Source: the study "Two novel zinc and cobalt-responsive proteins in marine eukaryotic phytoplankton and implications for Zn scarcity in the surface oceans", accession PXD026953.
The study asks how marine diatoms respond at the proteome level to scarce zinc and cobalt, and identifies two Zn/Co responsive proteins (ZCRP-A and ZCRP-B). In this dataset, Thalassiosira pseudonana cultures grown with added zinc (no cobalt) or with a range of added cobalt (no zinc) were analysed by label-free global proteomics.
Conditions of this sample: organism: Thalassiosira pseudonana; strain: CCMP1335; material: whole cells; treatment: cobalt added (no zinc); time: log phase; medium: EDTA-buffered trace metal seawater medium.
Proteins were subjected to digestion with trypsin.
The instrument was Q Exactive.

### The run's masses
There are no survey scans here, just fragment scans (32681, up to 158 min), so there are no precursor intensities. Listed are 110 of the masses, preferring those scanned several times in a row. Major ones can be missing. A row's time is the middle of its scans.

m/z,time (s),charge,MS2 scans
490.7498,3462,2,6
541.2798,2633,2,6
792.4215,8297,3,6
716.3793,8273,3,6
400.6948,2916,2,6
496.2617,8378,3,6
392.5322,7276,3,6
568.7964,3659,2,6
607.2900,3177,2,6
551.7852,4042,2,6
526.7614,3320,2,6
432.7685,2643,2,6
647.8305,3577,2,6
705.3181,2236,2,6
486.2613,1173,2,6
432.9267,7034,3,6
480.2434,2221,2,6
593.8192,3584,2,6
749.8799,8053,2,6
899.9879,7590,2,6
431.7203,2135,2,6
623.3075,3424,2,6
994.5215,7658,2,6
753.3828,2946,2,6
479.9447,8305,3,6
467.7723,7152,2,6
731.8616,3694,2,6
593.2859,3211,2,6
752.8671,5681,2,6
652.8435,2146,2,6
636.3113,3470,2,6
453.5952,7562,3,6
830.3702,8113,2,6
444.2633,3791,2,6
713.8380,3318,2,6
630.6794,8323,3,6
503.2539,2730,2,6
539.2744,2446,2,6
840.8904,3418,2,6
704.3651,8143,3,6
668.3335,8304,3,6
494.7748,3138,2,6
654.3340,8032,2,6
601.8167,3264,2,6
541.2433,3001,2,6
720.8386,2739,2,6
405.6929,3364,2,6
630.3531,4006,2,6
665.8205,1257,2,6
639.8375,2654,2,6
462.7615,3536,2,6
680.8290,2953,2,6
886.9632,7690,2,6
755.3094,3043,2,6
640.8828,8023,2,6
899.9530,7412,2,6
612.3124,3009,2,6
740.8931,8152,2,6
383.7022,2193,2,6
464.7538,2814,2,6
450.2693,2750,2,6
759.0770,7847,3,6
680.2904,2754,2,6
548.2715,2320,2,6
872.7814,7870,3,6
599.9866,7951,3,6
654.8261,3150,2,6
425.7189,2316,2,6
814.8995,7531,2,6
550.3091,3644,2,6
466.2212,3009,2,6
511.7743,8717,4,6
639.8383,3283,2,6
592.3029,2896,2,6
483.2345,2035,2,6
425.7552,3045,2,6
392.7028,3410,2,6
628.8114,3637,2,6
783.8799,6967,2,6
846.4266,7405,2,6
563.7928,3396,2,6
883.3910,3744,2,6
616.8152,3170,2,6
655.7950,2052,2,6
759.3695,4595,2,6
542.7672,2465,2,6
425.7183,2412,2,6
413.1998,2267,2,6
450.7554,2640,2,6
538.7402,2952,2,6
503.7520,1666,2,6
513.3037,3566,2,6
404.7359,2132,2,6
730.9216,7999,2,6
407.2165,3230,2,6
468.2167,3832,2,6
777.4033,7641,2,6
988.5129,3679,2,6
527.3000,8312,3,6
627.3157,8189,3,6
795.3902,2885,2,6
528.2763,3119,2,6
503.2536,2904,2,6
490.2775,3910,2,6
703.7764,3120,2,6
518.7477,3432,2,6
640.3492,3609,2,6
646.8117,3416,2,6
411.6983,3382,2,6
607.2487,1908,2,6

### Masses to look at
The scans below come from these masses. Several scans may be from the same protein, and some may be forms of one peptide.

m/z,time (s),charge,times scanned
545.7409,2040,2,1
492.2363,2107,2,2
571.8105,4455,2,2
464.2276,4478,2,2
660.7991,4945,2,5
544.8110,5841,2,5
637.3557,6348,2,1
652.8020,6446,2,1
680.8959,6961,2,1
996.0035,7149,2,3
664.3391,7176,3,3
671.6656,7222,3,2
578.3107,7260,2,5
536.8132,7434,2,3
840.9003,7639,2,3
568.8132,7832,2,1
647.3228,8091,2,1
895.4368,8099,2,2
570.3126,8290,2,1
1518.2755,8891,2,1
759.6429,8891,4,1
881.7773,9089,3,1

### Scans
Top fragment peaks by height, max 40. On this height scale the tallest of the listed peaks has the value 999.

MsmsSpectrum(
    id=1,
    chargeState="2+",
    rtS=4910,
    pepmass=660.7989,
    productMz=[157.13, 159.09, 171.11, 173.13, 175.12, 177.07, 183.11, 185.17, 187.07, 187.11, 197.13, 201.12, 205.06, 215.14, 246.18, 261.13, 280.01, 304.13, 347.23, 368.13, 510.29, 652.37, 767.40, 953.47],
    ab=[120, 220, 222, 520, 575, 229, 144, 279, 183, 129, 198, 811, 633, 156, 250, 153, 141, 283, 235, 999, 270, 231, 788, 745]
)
Annotation: 246.18 y2; 347.23 y3; 510.29 y4; 652.37 y6; 767.40 y7; 953.47 y8; 205.06 b2; 368.13 b3; 304.13 b3-CH4SO; 177.07 a2; 173.13 internal-TV-CO; 183.11 internal-TV-H2O; 187.07 internal-DA; 201.12 internal-TV; 159.09 Imm-W
Best match: M(+15.99)GYWDAAYTVK, near certain

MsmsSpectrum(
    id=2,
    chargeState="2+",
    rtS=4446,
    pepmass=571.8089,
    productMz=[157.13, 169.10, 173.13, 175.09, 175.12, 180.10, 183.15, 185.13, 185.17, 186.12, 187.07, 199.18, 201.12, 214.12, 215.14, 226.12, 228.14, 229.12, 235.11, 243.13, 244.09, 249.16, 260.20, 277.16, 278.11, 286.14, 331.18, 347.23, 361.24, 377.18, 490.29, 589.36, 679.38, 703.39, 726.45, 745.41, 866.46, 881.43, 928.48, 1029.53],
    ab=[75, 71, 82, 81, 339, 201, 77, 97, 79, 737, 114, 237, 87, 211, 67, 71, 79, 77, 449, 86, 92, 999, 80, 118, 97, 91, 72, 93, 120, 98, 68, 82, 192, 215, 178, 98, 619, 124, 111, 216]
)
Annotation: 260.20 y2; 361.24 y3; 490.29 y4; 589.36 y5; 703.39 y6; 866.46 y7; 1029.53 y8; 277.16 b2; 249.16 a2; 377.18 internal-YNV
Best match: LYYNVETLK, near certain

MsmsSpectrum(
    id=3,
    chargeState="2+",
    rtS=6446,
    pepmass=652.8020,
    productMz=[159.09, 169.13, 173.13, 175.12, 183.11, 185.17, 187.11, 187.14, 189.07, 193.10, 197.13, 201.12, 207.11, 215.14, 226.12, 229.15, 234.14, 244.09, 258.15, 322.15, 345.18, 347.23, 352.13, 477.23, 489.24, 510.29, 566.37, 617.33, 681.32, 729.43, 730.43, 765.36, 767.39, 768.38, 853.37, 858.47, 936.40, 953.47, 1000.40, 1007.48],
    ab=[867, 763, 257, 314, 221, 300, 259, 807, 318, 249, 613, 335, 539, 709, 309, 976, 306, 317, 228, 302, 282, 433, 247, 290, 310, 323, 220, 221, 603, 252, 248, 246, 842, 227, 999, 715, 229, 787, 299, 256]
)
Compared with scan 1, this peptide measures about 15.99 Da lighter. The peaks in common include that scan's y3, y4, y7 and y8. Moved by the same mass: that scan's b2 to 189.07, b3 to 352.13.
Annotation: 347.23 y3; 510.29 y4; 767.39 y7; 953.47 y8; 189.07 b2; 352.13 b3; 229.15 y2-NH3; 159.09 Imm-W
Best match: MGYWDAAYTVK, near certain

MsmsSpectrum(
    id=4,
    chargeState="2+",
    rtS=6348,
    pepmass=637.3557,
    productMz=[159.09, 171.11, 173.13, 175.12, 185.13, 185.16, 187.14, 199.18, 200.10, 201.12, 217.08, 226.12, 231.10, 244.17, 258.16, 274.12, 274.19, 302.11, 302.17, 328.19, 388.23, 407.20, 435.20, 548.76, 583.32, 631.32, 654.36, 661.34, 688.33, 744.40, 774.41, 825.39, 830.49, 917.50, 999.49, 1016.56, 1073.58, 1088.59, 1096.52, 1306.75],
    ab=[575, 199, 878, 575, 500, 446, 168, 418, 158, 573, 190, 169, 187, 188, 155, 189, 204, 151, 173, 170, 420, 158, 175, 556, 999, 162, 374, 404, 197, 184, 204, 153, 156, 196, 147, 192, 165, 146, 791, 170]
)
Annotation: none
Best match: no peptide assigned

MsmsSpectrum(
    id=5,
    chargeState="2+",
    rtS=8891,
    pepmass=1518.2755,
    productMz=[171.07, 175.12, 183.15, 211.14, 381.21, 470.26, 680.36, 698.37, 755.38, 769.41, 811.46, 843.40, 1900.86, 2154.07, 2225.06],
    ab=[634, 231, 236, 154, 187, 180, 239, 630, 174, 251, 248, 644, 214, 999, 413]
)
Annotation: 175.12 y1; 843.40 y7; 1900.86 y17; 2225.06 y21; 698.37 b7; 811.46 b8; 680.36 b7-H2O; 183.15 internal-PL-CO; 211.14 internal-PL; 470.26 internal-PLSTA
Best match: IDPLSTAIAPGVNTDDLLSALDAYGETFR, toss-up

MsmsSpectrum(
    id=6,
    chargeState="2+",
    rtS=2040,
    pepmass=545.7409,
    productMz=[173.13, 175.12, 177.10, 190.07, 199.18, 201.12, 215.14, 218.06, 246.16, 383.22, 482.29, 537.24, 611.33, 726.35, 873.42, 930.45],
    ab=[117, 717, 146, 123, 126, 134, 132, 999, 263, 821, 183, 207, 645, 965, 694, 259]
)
Annotation: 175.12 y1; 246.16 y2; 383.22 y3; 482.29 y4; 611.33 y5; 726.35 y6; 873.42 y7; 930.45 y8; 218.06 b2; 190.07 a2
Best match: C(+57.02)GFDEVHAR, near certain

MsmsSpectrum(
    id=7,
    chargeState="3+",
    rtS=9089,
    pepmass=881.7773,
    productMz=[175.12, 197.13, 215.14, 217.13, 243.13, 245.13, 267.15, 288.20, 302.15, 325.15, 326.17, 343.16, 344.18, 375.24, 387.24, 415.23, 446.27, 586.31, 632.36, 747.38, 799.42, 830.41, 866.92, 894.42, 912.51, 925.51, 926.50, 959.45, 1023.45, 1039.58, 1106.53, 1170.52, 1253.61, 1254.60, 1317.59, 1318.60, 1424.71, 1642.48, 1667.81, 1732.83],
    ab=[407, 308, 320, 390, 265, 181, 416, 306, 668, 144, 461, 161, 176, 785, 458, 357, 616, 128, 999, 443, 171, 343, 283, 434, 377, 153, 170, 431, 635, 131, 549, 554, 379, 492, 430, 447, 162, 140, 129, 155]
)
Annotation: 175.12 y1; 288.20 y2; 375.24 y3; 446.27 y4; 632.36 y5; 747.38 y6; 894.42 y7; 1023.45 y8; 1170.52 y9; 1317.59 y10; 215.14 b2; 344.18 b3; 586.31 b5; 799.42 b7; 912.51 b8; 830.41 y7-CH4SO; 959.45 y8-CH4SO; 1106.53 y9-CH4SO; 1667.81 y14-CH4SO; 197.13 b2-H2O; 326.17 b3-H2O; 217.13 internal-PF-CO; 243.13 internal-EL; 245.13 internal-PF; 302.15 internal-PFG; 325.15 internal-EVN-H2O; 343.16 internal-EVN; 415.23 internal-LPFG
Best match: LTELEVNLPFGIFFEM(+15.99)DWASLR, near certain

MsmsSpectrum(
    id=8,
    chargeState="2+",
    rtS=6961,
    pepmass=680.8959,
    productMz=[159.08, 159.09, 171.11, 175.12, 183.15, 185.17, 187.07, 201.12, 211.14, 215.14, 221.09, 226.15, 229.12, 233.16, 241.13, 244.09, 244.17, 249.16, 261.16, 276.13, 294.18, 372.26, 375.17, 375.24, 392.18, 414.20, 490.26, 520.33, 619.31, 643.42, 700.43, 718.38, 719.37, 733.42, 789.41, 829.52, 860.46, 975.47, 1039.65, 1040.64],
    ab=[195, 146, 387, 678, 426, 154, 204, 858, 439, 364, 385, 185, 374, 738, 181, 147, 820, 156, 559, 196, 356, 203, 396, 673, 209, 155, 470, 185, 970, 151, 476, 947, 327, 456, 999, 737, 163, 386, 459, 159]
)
Annotation: 244.17 y2; 372.26 y3; 643.42 y6; 700.43 y7; 1039.65 y10; 520.33 y10++; 221.09 b2; 718.38 b7; 789.41 b8; 226.15 y2-H2O
Best match: YGTP(+15.99)LLGATVKPK, long shot

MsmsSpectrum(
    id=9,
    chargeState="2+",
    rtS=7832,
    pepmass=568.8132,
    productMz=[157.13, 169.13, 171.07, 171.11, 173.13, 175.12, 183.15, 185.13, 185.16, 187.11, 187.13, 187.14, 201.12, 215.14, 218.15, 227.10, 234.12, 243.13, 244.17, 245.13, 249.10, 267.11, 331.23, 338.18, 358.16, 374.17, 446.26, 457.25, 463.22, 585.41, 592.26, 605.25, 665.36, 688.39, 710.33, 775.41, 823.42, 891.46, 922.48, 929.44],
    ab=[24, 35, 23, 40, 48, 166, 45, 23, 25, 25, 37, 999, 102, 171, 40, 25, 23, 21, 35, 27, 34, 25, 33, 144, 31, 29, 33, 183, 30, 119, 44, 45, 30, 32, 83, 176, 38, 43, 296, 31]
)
Annotation: 218.15 y2; 331.23 y3; 446.26 y4; 688.39 y6; 775.41 y7; 922.48 y8; 215.14 b2; 201.12 y2-NH3; 187.14 a2; 157.13 internal-IA-CO; 185.13 internal-IA; 243.13 internal-LE; 358.16 internal-LED
Best match: TIFSLEDIAK, very likely

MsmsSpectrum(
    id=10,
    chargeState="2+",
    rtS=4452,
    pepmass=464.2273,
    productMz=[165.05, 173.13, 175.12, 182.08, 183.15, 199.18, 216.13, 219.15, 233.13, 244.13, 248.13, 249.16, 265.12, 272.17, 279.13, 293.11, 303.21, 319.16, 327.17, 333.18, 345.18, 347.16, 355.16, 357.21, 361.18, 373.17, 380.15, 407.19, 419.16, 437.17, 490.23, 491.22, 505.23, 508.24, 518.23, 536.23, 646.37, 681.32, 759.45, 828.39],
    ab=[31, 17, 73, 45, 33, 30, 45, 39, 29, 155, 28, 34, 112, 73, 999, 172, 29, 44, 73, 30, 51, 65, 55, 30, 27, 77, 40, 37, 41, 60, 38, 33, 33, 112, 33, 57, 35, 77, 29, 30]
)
Annotation: 182.08 y1; 279.13 y2; 293.11 b2; 380.15 b3; 437.17 b4; 536.23 b5; 419.16 b4-H2O; 265.12 a2; 508.24 a5; 244.13 internal-SGV; 357.21 internal-SGVI; 373.17 internal-ESGV
Best match: YESGVIPY, near certain

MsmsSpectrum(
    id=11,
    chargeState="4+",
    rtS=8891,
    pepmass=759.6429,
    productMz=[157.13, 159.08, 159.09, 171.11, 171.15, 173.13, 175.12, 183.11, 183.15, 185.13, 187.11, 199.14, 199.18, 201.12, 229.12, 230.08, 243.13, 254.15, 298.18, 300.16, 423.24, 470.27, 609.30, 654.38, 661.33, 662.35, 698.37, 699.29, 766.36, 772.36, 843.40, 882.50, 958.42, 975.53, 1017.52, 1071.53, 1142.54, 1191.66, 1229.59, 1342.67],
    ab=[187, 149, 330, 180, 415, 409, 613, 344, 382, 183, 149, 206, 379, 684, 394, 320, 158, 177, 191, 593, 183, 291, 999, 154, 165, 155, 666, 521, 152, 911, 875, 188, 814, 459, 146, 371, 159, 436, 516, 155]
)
Annotation: 175.12 y1; 423.24 y3; 609.30 y5; 772.36 y6; 843.40 y7; 1142.54 y10; 1229.59 y11; 1342.67 y12; 229.12 b2; 698.37 b7; 882.50 b9; 201.12 a2; 298.18 a3; 157.13 internal-AI-CO; 159.08 internal-SA; 185.13 internal-AI; 254.15 internal-PGV; 300.16 internal-ALD
Best match: IDPLSTAIAPGVNTDDLLSALDAYGETFR, very likely

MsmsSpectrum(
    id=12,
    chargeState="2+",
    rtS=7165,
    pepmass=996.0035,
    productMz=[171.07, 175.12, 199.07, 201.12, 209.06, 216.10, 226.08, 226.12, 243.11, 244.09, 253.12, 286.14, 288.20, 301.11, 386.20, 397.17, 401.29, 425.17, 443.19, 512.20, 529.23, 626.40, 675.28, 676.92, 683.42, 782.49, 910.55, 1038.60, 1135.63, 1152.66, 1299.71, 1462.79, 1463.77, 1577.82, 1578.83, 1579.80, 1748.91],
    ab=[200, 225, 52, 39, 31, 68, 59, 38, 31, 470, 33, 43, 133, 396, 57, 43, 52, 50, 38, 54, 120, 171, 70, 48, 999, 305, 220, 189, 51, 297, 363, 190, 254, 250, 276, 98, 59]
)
Annotation: 175.12 y1; 288.20 y2; 401.29 y3; 626.40 y5; 683.42 y6; 782.49 y7; 910.55 y8; 1038.60 y9; 1152.66 y10; 1299.71 y11; 1462.79 y12; 1577.82 y13; 244.09 b2; 301.11 b3; 529.23 b5; 1135.63 y10-NH3; 226.08 b2-H2O; 397.17 b4-NH3; 512.20 b5-NH3; 216.10 a2; 226.12 internal-PQ; 243.11 internal-NQ; 286.14 internal-GLD; 1578.83 y13 13C
Best match: NEGLDYFNQQVGPQILR, near certain

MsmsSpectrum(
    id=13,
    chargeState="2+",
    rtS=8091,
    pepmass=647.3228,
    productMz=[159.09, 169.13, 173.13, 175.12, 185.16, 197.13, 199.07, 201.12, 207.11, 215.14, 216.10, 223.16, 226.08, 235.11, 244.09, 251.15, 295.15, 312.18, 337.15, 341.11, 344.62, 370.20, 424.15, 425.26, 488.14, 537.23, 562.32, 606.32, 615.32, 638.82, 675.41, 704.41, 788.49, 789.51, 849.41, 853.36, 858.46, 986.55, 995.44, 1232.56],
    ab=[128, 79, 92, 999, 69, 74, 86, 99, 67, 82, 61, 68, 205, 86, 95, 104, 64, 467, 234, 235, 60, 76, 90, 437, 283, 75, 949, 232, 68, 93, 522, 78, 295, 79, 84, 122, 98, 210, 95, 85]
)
Annotation: 175.12 y1; 312.18 y2; 425.26 y3; 562.32 y4; 675.41 y5; 788.49 y6; 244.09 b2; 295.15 y2-NH3; 986.55 y8-CH4SO; 226.08 b2-H2O; 341.11 b3-H2O; 488.14 b4-H2O; 216.10 a2; 615.32 precursor-CH4SO++; 638.82 precursor-NH3++; 223.16 internal-LH-CO; 251.15 internal-LH
Best match: ENDM(+15.99)LLHLHR, likely; alternatively ENDM(+15.99)ILHLHR, long shot

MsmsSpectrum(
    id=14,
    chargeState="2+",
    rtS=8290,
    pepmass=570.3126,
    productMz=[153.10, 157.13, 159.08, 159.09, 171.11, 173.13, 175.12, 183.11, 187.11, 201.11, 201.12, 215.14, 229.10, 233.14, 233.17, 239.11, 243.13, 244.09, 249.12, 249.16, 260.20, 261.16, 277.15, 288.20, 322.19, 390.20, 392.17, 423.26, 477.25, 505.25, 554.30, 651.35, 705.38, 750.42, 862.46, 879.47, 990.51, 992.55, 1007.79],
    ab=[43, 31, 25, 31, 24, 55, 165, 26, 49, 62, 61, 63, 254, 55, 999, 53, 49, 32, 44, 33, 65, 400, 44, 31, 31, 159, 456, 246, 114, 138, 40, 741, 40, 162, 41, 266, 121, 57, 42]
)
Annotation: 260.20 y2; 423.26 y3; 554.30 y4; 651.35 y5; 750.42 y6; 879.47 y7; 992.55 y8; 261.16 b2; 390.20 b3; 233.17 a2; 201.11 internal-PM-CO; 215.14 internal-LE-CO; 229.10 internal-PM; 243.13 internal-LE; 249.16 internal-YL-CO; 277.15 internal-YL; 392.17 internal-PMY; 505.25 internal-PMYL
Best match: FLEVPMYLK, near certain

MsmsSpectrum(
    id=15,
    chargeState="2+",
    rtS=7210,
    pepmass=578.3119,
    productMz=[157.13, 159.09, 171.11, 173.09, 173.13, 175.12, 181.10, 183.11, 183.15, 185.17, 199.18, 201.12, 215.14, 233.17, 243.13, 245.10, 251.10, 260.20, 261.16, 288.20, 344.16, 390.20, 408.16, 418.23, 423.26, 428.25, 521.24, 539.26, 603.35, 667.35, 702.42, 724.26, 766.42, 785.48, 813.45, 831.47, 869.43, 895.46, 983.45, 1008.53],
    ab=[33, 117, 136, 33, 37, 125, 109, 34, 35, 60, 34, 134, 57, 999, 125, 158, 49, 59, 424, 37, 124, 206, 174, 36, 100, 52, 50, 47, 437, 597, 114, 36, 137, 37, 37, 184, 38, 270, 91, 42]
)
Compared with scan 14, this peptide measures about 16.00 Da heavier. The peaks in common include that scan's b2, b3, y2 and y3. Shifted by that mass: that scan's y5 to 667.35, y6 to 766.42, y7 to 895.46.
Annotation: 260.20 y2; 423.26 y3; 667.35 y5; 766.42 y6; 895.46 y7; 261.16 b2; 390.20 b3; 603.35 y5-CH4SO; 702.42 y6-CH4SO; 831.47 y7-CH4SO; 233.17 a2; 215.14 internal-LE-CO; 243.13 internal-LE; 245.10 internal-PM(+15.99); 408.16 internal-PM(+15.99)Y; 521.24 internal-PM(+15.99)YL
Best match: FLEVPM(+15.99)YLK, near certain

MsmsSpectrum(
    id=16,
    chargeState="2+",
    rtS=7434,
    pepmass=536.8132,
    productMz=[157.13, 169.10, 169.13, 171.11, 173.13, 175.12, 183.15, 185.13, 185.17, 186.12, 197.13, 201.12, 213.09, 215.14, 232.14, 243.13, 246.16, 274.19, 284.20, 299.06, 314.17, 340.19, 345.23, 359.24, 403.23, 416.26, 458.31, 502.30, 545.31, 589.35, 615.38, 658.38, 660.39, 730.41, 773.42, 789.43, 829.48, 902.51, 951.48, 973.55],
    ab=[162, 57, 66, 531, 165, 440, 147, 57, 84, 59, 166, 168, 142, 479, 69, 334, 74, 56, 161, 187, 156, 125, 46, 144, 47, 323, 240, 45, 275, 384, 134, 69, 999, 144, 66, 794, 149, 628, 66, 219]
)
Annotation: 175.12 y1; 246.16 y2; 359.24 y3; 458.31 y4; 589.35 y5; 660.39 y6; 789.43 y7; 902.51 y8; 973.55 y9; 171.11 b2; 284.20 b3; 157.13 internal-AL-CO; 185.13 internal-AL; 215.14 internal-LE-CO; 243.13 internal-LE; 314.17 internal-ALE
Best match: VALEAMVLAR, near certain

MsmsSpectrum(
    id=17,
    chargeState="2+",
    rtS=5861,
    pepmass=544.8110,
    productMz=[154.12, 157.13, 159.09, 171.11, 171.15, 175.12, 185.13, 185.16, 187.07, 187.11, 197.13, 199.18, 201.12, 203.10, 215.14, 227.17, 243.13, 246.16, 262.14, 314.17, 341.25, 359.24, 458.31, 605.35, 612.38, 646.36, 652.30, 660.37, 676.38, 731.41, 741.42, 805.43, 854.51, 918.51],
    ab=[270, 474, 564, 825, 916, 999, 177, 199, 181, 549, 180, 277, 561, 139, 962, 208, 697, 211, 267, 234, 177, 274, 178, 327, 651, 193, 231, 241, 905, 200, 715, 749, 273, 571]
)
Relative to scan 16, the neutral mass is about 16.00 Da heavier. The peaks in common include that scan's b2, y1, y2, y3 and y4. Moved by the same mass: scan 16's y5 to 605.35, y6 to 676.38, y7 to 805.43, y8 to 918.51.
Annotation: 175.12 y1; 246.16 y2; 359.24 y3; 458.31 y4; 605.35 y5; 676.38 y6; 805.43 y7; 918.51 y8; 171.11 b2; 612.38 y6-CH4SO; 854.51 y8-CH4SO; 314.17 internal-ALE
Best match: VALEAM(+15.99)VLAR, near certain

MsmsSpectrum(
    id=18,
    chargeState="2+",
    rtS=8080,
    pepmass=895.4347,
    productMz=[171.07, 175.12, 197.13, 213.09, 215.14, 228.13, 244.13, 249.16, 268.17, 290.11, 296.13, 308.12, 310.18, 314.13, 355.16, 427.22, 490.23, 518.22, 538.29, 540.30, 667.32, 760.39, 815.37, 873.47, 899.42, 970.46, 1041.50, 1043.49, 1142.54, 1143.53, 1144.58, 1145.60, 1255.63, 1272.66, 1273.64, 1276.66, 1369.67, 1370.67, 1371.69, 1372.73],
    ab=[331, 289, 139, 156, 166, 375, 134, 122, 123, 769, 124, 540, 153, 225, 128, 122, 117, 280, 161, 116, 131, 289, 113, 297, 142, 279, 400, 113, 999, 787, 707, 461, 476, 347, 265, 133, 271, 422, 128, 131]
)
Annotation: 310.18 y2; 538.29 y4; 667.32 y5; 899.42 y7; 970.46 y8; 1041.50 y9; 1142.54 y10; 1255.63 y11; 1369.67 y12; 308.12 b3; 290.11 b3-H2O; 518.22 b5-NH3; 197.13 internal-IT-H2O; 215.14 internal-IT; 228.13 internal-LN; 244.13 internal-TAA; 1370.67 y12 13C
Best match: GSYLNITAATMEEVYK, near certain

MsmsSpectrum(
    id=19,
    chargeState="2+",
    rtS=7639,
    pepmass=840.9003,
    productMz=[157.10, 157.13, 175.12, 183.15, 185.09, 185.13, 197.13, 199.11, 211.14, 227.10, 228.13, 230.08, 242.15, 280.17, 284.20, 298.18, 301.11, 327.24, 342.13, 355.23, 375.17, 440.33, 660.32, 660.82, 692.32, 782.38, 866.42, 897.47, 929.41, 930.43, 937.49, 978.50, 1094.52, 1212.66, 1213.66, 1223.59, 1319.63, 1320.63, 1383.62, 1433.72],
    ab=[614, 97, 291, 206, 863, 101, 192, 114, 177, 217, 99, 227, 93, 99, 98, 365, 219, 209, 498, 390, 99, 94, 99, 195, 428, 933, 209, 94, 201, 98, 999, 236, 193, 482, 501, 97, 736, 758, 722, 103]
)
Annotation: 175.12 y1; 782.38 y6; 929.41 y7; 1383.62 y11; 692.32 y11++; 185.09 b2; 298.18 b3; 978.50 y8-CH4SO; 1319.63 y11-CH4SO; 660.32 y11-CH4SO++; 280.17 b3-H2O; 157.10 a2; 342.13 internal-PED; 1320.63 y11-CH4SO 13C
Best match: SPLPEDLM(+15.99)PEFSFR, very likely

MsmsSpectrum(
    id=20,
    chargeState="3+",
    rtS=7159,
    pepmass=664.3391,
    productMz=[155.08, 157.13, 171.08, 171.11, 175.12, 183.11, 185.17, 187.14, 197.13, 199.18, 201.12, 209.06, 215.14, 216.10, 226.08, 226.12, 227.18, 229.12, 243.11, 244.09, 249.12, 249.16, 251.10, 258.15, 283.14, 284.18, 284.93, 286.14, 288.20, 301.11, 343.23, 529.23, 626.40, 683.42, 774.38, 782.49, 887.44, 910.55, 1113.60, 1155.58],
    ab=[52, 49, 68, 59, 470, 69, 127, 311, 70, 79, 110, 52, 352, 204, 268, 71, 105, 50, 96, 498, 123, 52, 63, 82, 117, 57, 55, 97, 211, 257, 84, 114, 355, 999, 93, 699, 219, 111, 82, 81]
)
Same neutral mass as scan 12, at another charge and at about the same time. Recurring here: that scan's b3, b5, y1, y2, y5, y6, y7 and y8.
Annotation: 175.12 y1; 288.20 y2; 626.40 y5; 683.42 y6; 782.49 y7; 910.55 y8; 244.09 b2; 301.11 b3; 529.23 b5; 226.08 b2-H2O; 216.10 a2; 155.08 internal-GP; 171.11 internal-GL; 199.18 internal-IL-CO; 201.12 internal-LD-CO; 226.12 internal-PQ; 227.18 internal-IL; 229.12 internal-LD; 243.11 internal-NQ; 283.14 internal-GPQ; 286.14 internal-GLD
Best match: NEGLDYFNQQVGPQILR, near certain

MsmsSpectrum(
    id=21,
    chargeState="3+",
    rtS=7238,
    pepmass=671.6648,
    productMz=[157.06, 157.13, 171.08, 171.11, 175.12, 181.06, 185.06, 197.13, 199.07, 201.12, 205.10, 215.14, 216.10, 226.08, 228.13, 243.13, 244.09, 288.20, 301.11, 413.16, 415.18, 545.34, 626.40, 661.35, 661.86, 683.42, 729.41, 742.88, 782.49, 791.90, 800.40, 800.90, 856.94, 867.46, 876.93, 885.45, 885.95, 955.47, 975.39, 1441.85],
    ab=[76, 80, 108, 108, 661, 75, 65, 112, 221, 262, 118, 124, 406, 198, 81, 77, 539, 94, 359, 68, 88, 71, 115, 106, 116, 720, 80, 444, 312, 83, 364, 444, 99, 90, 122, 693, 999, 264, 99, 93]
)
Annotation: none
Best match: unassigned

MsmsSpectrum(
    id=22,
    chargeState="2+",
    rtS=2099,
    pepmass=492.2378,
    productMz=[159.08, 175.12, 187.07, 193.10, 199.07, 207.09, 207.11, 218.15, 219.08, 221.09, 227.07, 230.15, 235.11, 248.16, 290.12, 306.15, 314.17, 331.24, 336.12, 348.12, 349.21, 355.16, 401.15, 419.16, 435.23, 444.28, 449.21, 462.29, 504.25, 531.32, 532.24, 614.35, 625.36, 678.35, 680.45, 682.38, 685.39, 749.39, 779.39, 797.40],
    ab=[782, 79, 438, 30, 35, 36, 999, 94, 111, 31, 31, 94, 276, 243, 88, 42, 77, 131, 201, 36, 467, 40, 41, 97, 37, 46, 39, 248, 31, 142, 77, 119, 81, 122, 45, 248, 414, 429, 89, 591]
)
Annotation: 248.16 y2; 349.21 y3; 462.29 y4; 625.36 y5; 682.38 y6; 797.40 y7; 187.07 b2; 230.15 y2-H2O; 444.28 y4-H2O; 779.39 y7-H2O; 159.08 a2; 193.10 internal-GY-CO; 221.09 internal-GY; 336.12 internal-DGY; 449.21 internal-DGYL
Best match: GEDGYLTTK, near certain

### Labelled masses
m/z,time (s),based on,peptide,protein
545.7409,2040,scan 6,C(+57.02)GFDEVHAR,Chitin-binding type-1 domain-containing protein (B5YLV4)
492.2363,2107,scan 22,GEDGYLTTK,Chitin-binding type-1 domain-containing protein (B5YLV4)
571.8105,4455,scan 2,LYYNVETLK,Chitin-binding type-1 domain-containing protein (B5YLV4)
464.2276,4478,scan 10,YESGVIPY,rbcL
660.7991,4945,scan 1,M(+15.99)GYWDAAYTVK,rbcL
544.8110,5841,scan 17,VALEAM(+15.99)VLAR,rbcL
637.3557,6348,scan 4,unknown,-
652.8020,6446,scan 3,MGYWDAAYTVK,rbcL
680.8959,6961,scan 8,YGTP(+15.99)LLGATVKPK (only a guess),"rbcL, if the peptide is right"
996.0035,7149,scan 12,NEGLDYFNQQVGPQILR,rbcL
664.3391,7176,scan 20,NEGLDYFNQQVGPQILR,rbcL
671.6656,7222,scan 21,unknown,-
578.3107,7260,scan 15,FLEVPM(+15.99)YLK,Chitin-binding type-1 domain-containing protein (B5YLV4)
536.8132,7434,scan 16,VALEAMVLAR,rbcL
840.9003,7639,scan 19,SPLPEDLM(+15.99)PEFSFR,Chitin-binding type-1 domain-containing protein (B5YLV4)
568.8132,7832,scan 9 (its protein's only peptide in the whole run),TIFSLEDIAK,3-hydroxyacyl-[acyl-carrier-protein] dehydratase (B8C490) (rests on one peptide)
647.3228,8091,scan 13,ENDM(+15.99)LLHLHR (I or L uncertain),rbcL
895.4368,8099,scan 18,GSYLNITAATMEEVYK,rbcL
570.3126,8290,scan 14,FLEVPMYLK,Chitin-binding type-1 domain-containing protein (B5YLV4)
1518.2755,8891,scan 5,IDPLSTAIAPGVNTDDLLSALDAYGETFR (uncertain),"Chitin-binding type-1 domain-containing protein (B5YLV4), if the peptide is right"
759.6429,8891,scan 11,IDPLSTAIAPGVNTDDLLSALDAYGETFR,Chitin-binding type-1 domain-containing protein (B5YLV4)
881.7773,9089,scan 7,LTELEVNLPFGIFFEM(+15.99)DWASLR,rbcL

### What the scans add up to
- Scans 1, 3, 7, 10, 12, 13, 16, 17, 18 and 20: 7 peptides of Ribulose bisphosphate carboxylase large chain (rbcL, A0T0N6, Thalassiosira pseudonana). These scans cover residues 16-23, 26-36, 241-256, 289-298, 354-375 and 425-451 of its 490 residues. Scan 8 may belong here too.
- Scans 2, 6, 11, 14, 15, 19 and 22: 6 peptides of Chitin-binding type-1 domain-containing protein (THAPS_12594, B5YLV4, Thalassiosira pseudonana). These scans cover residues 25-53, 112-120, 195-203, 278-286, 727-740 and 799-807 of its 862 residues. Scan 5 may belong here too.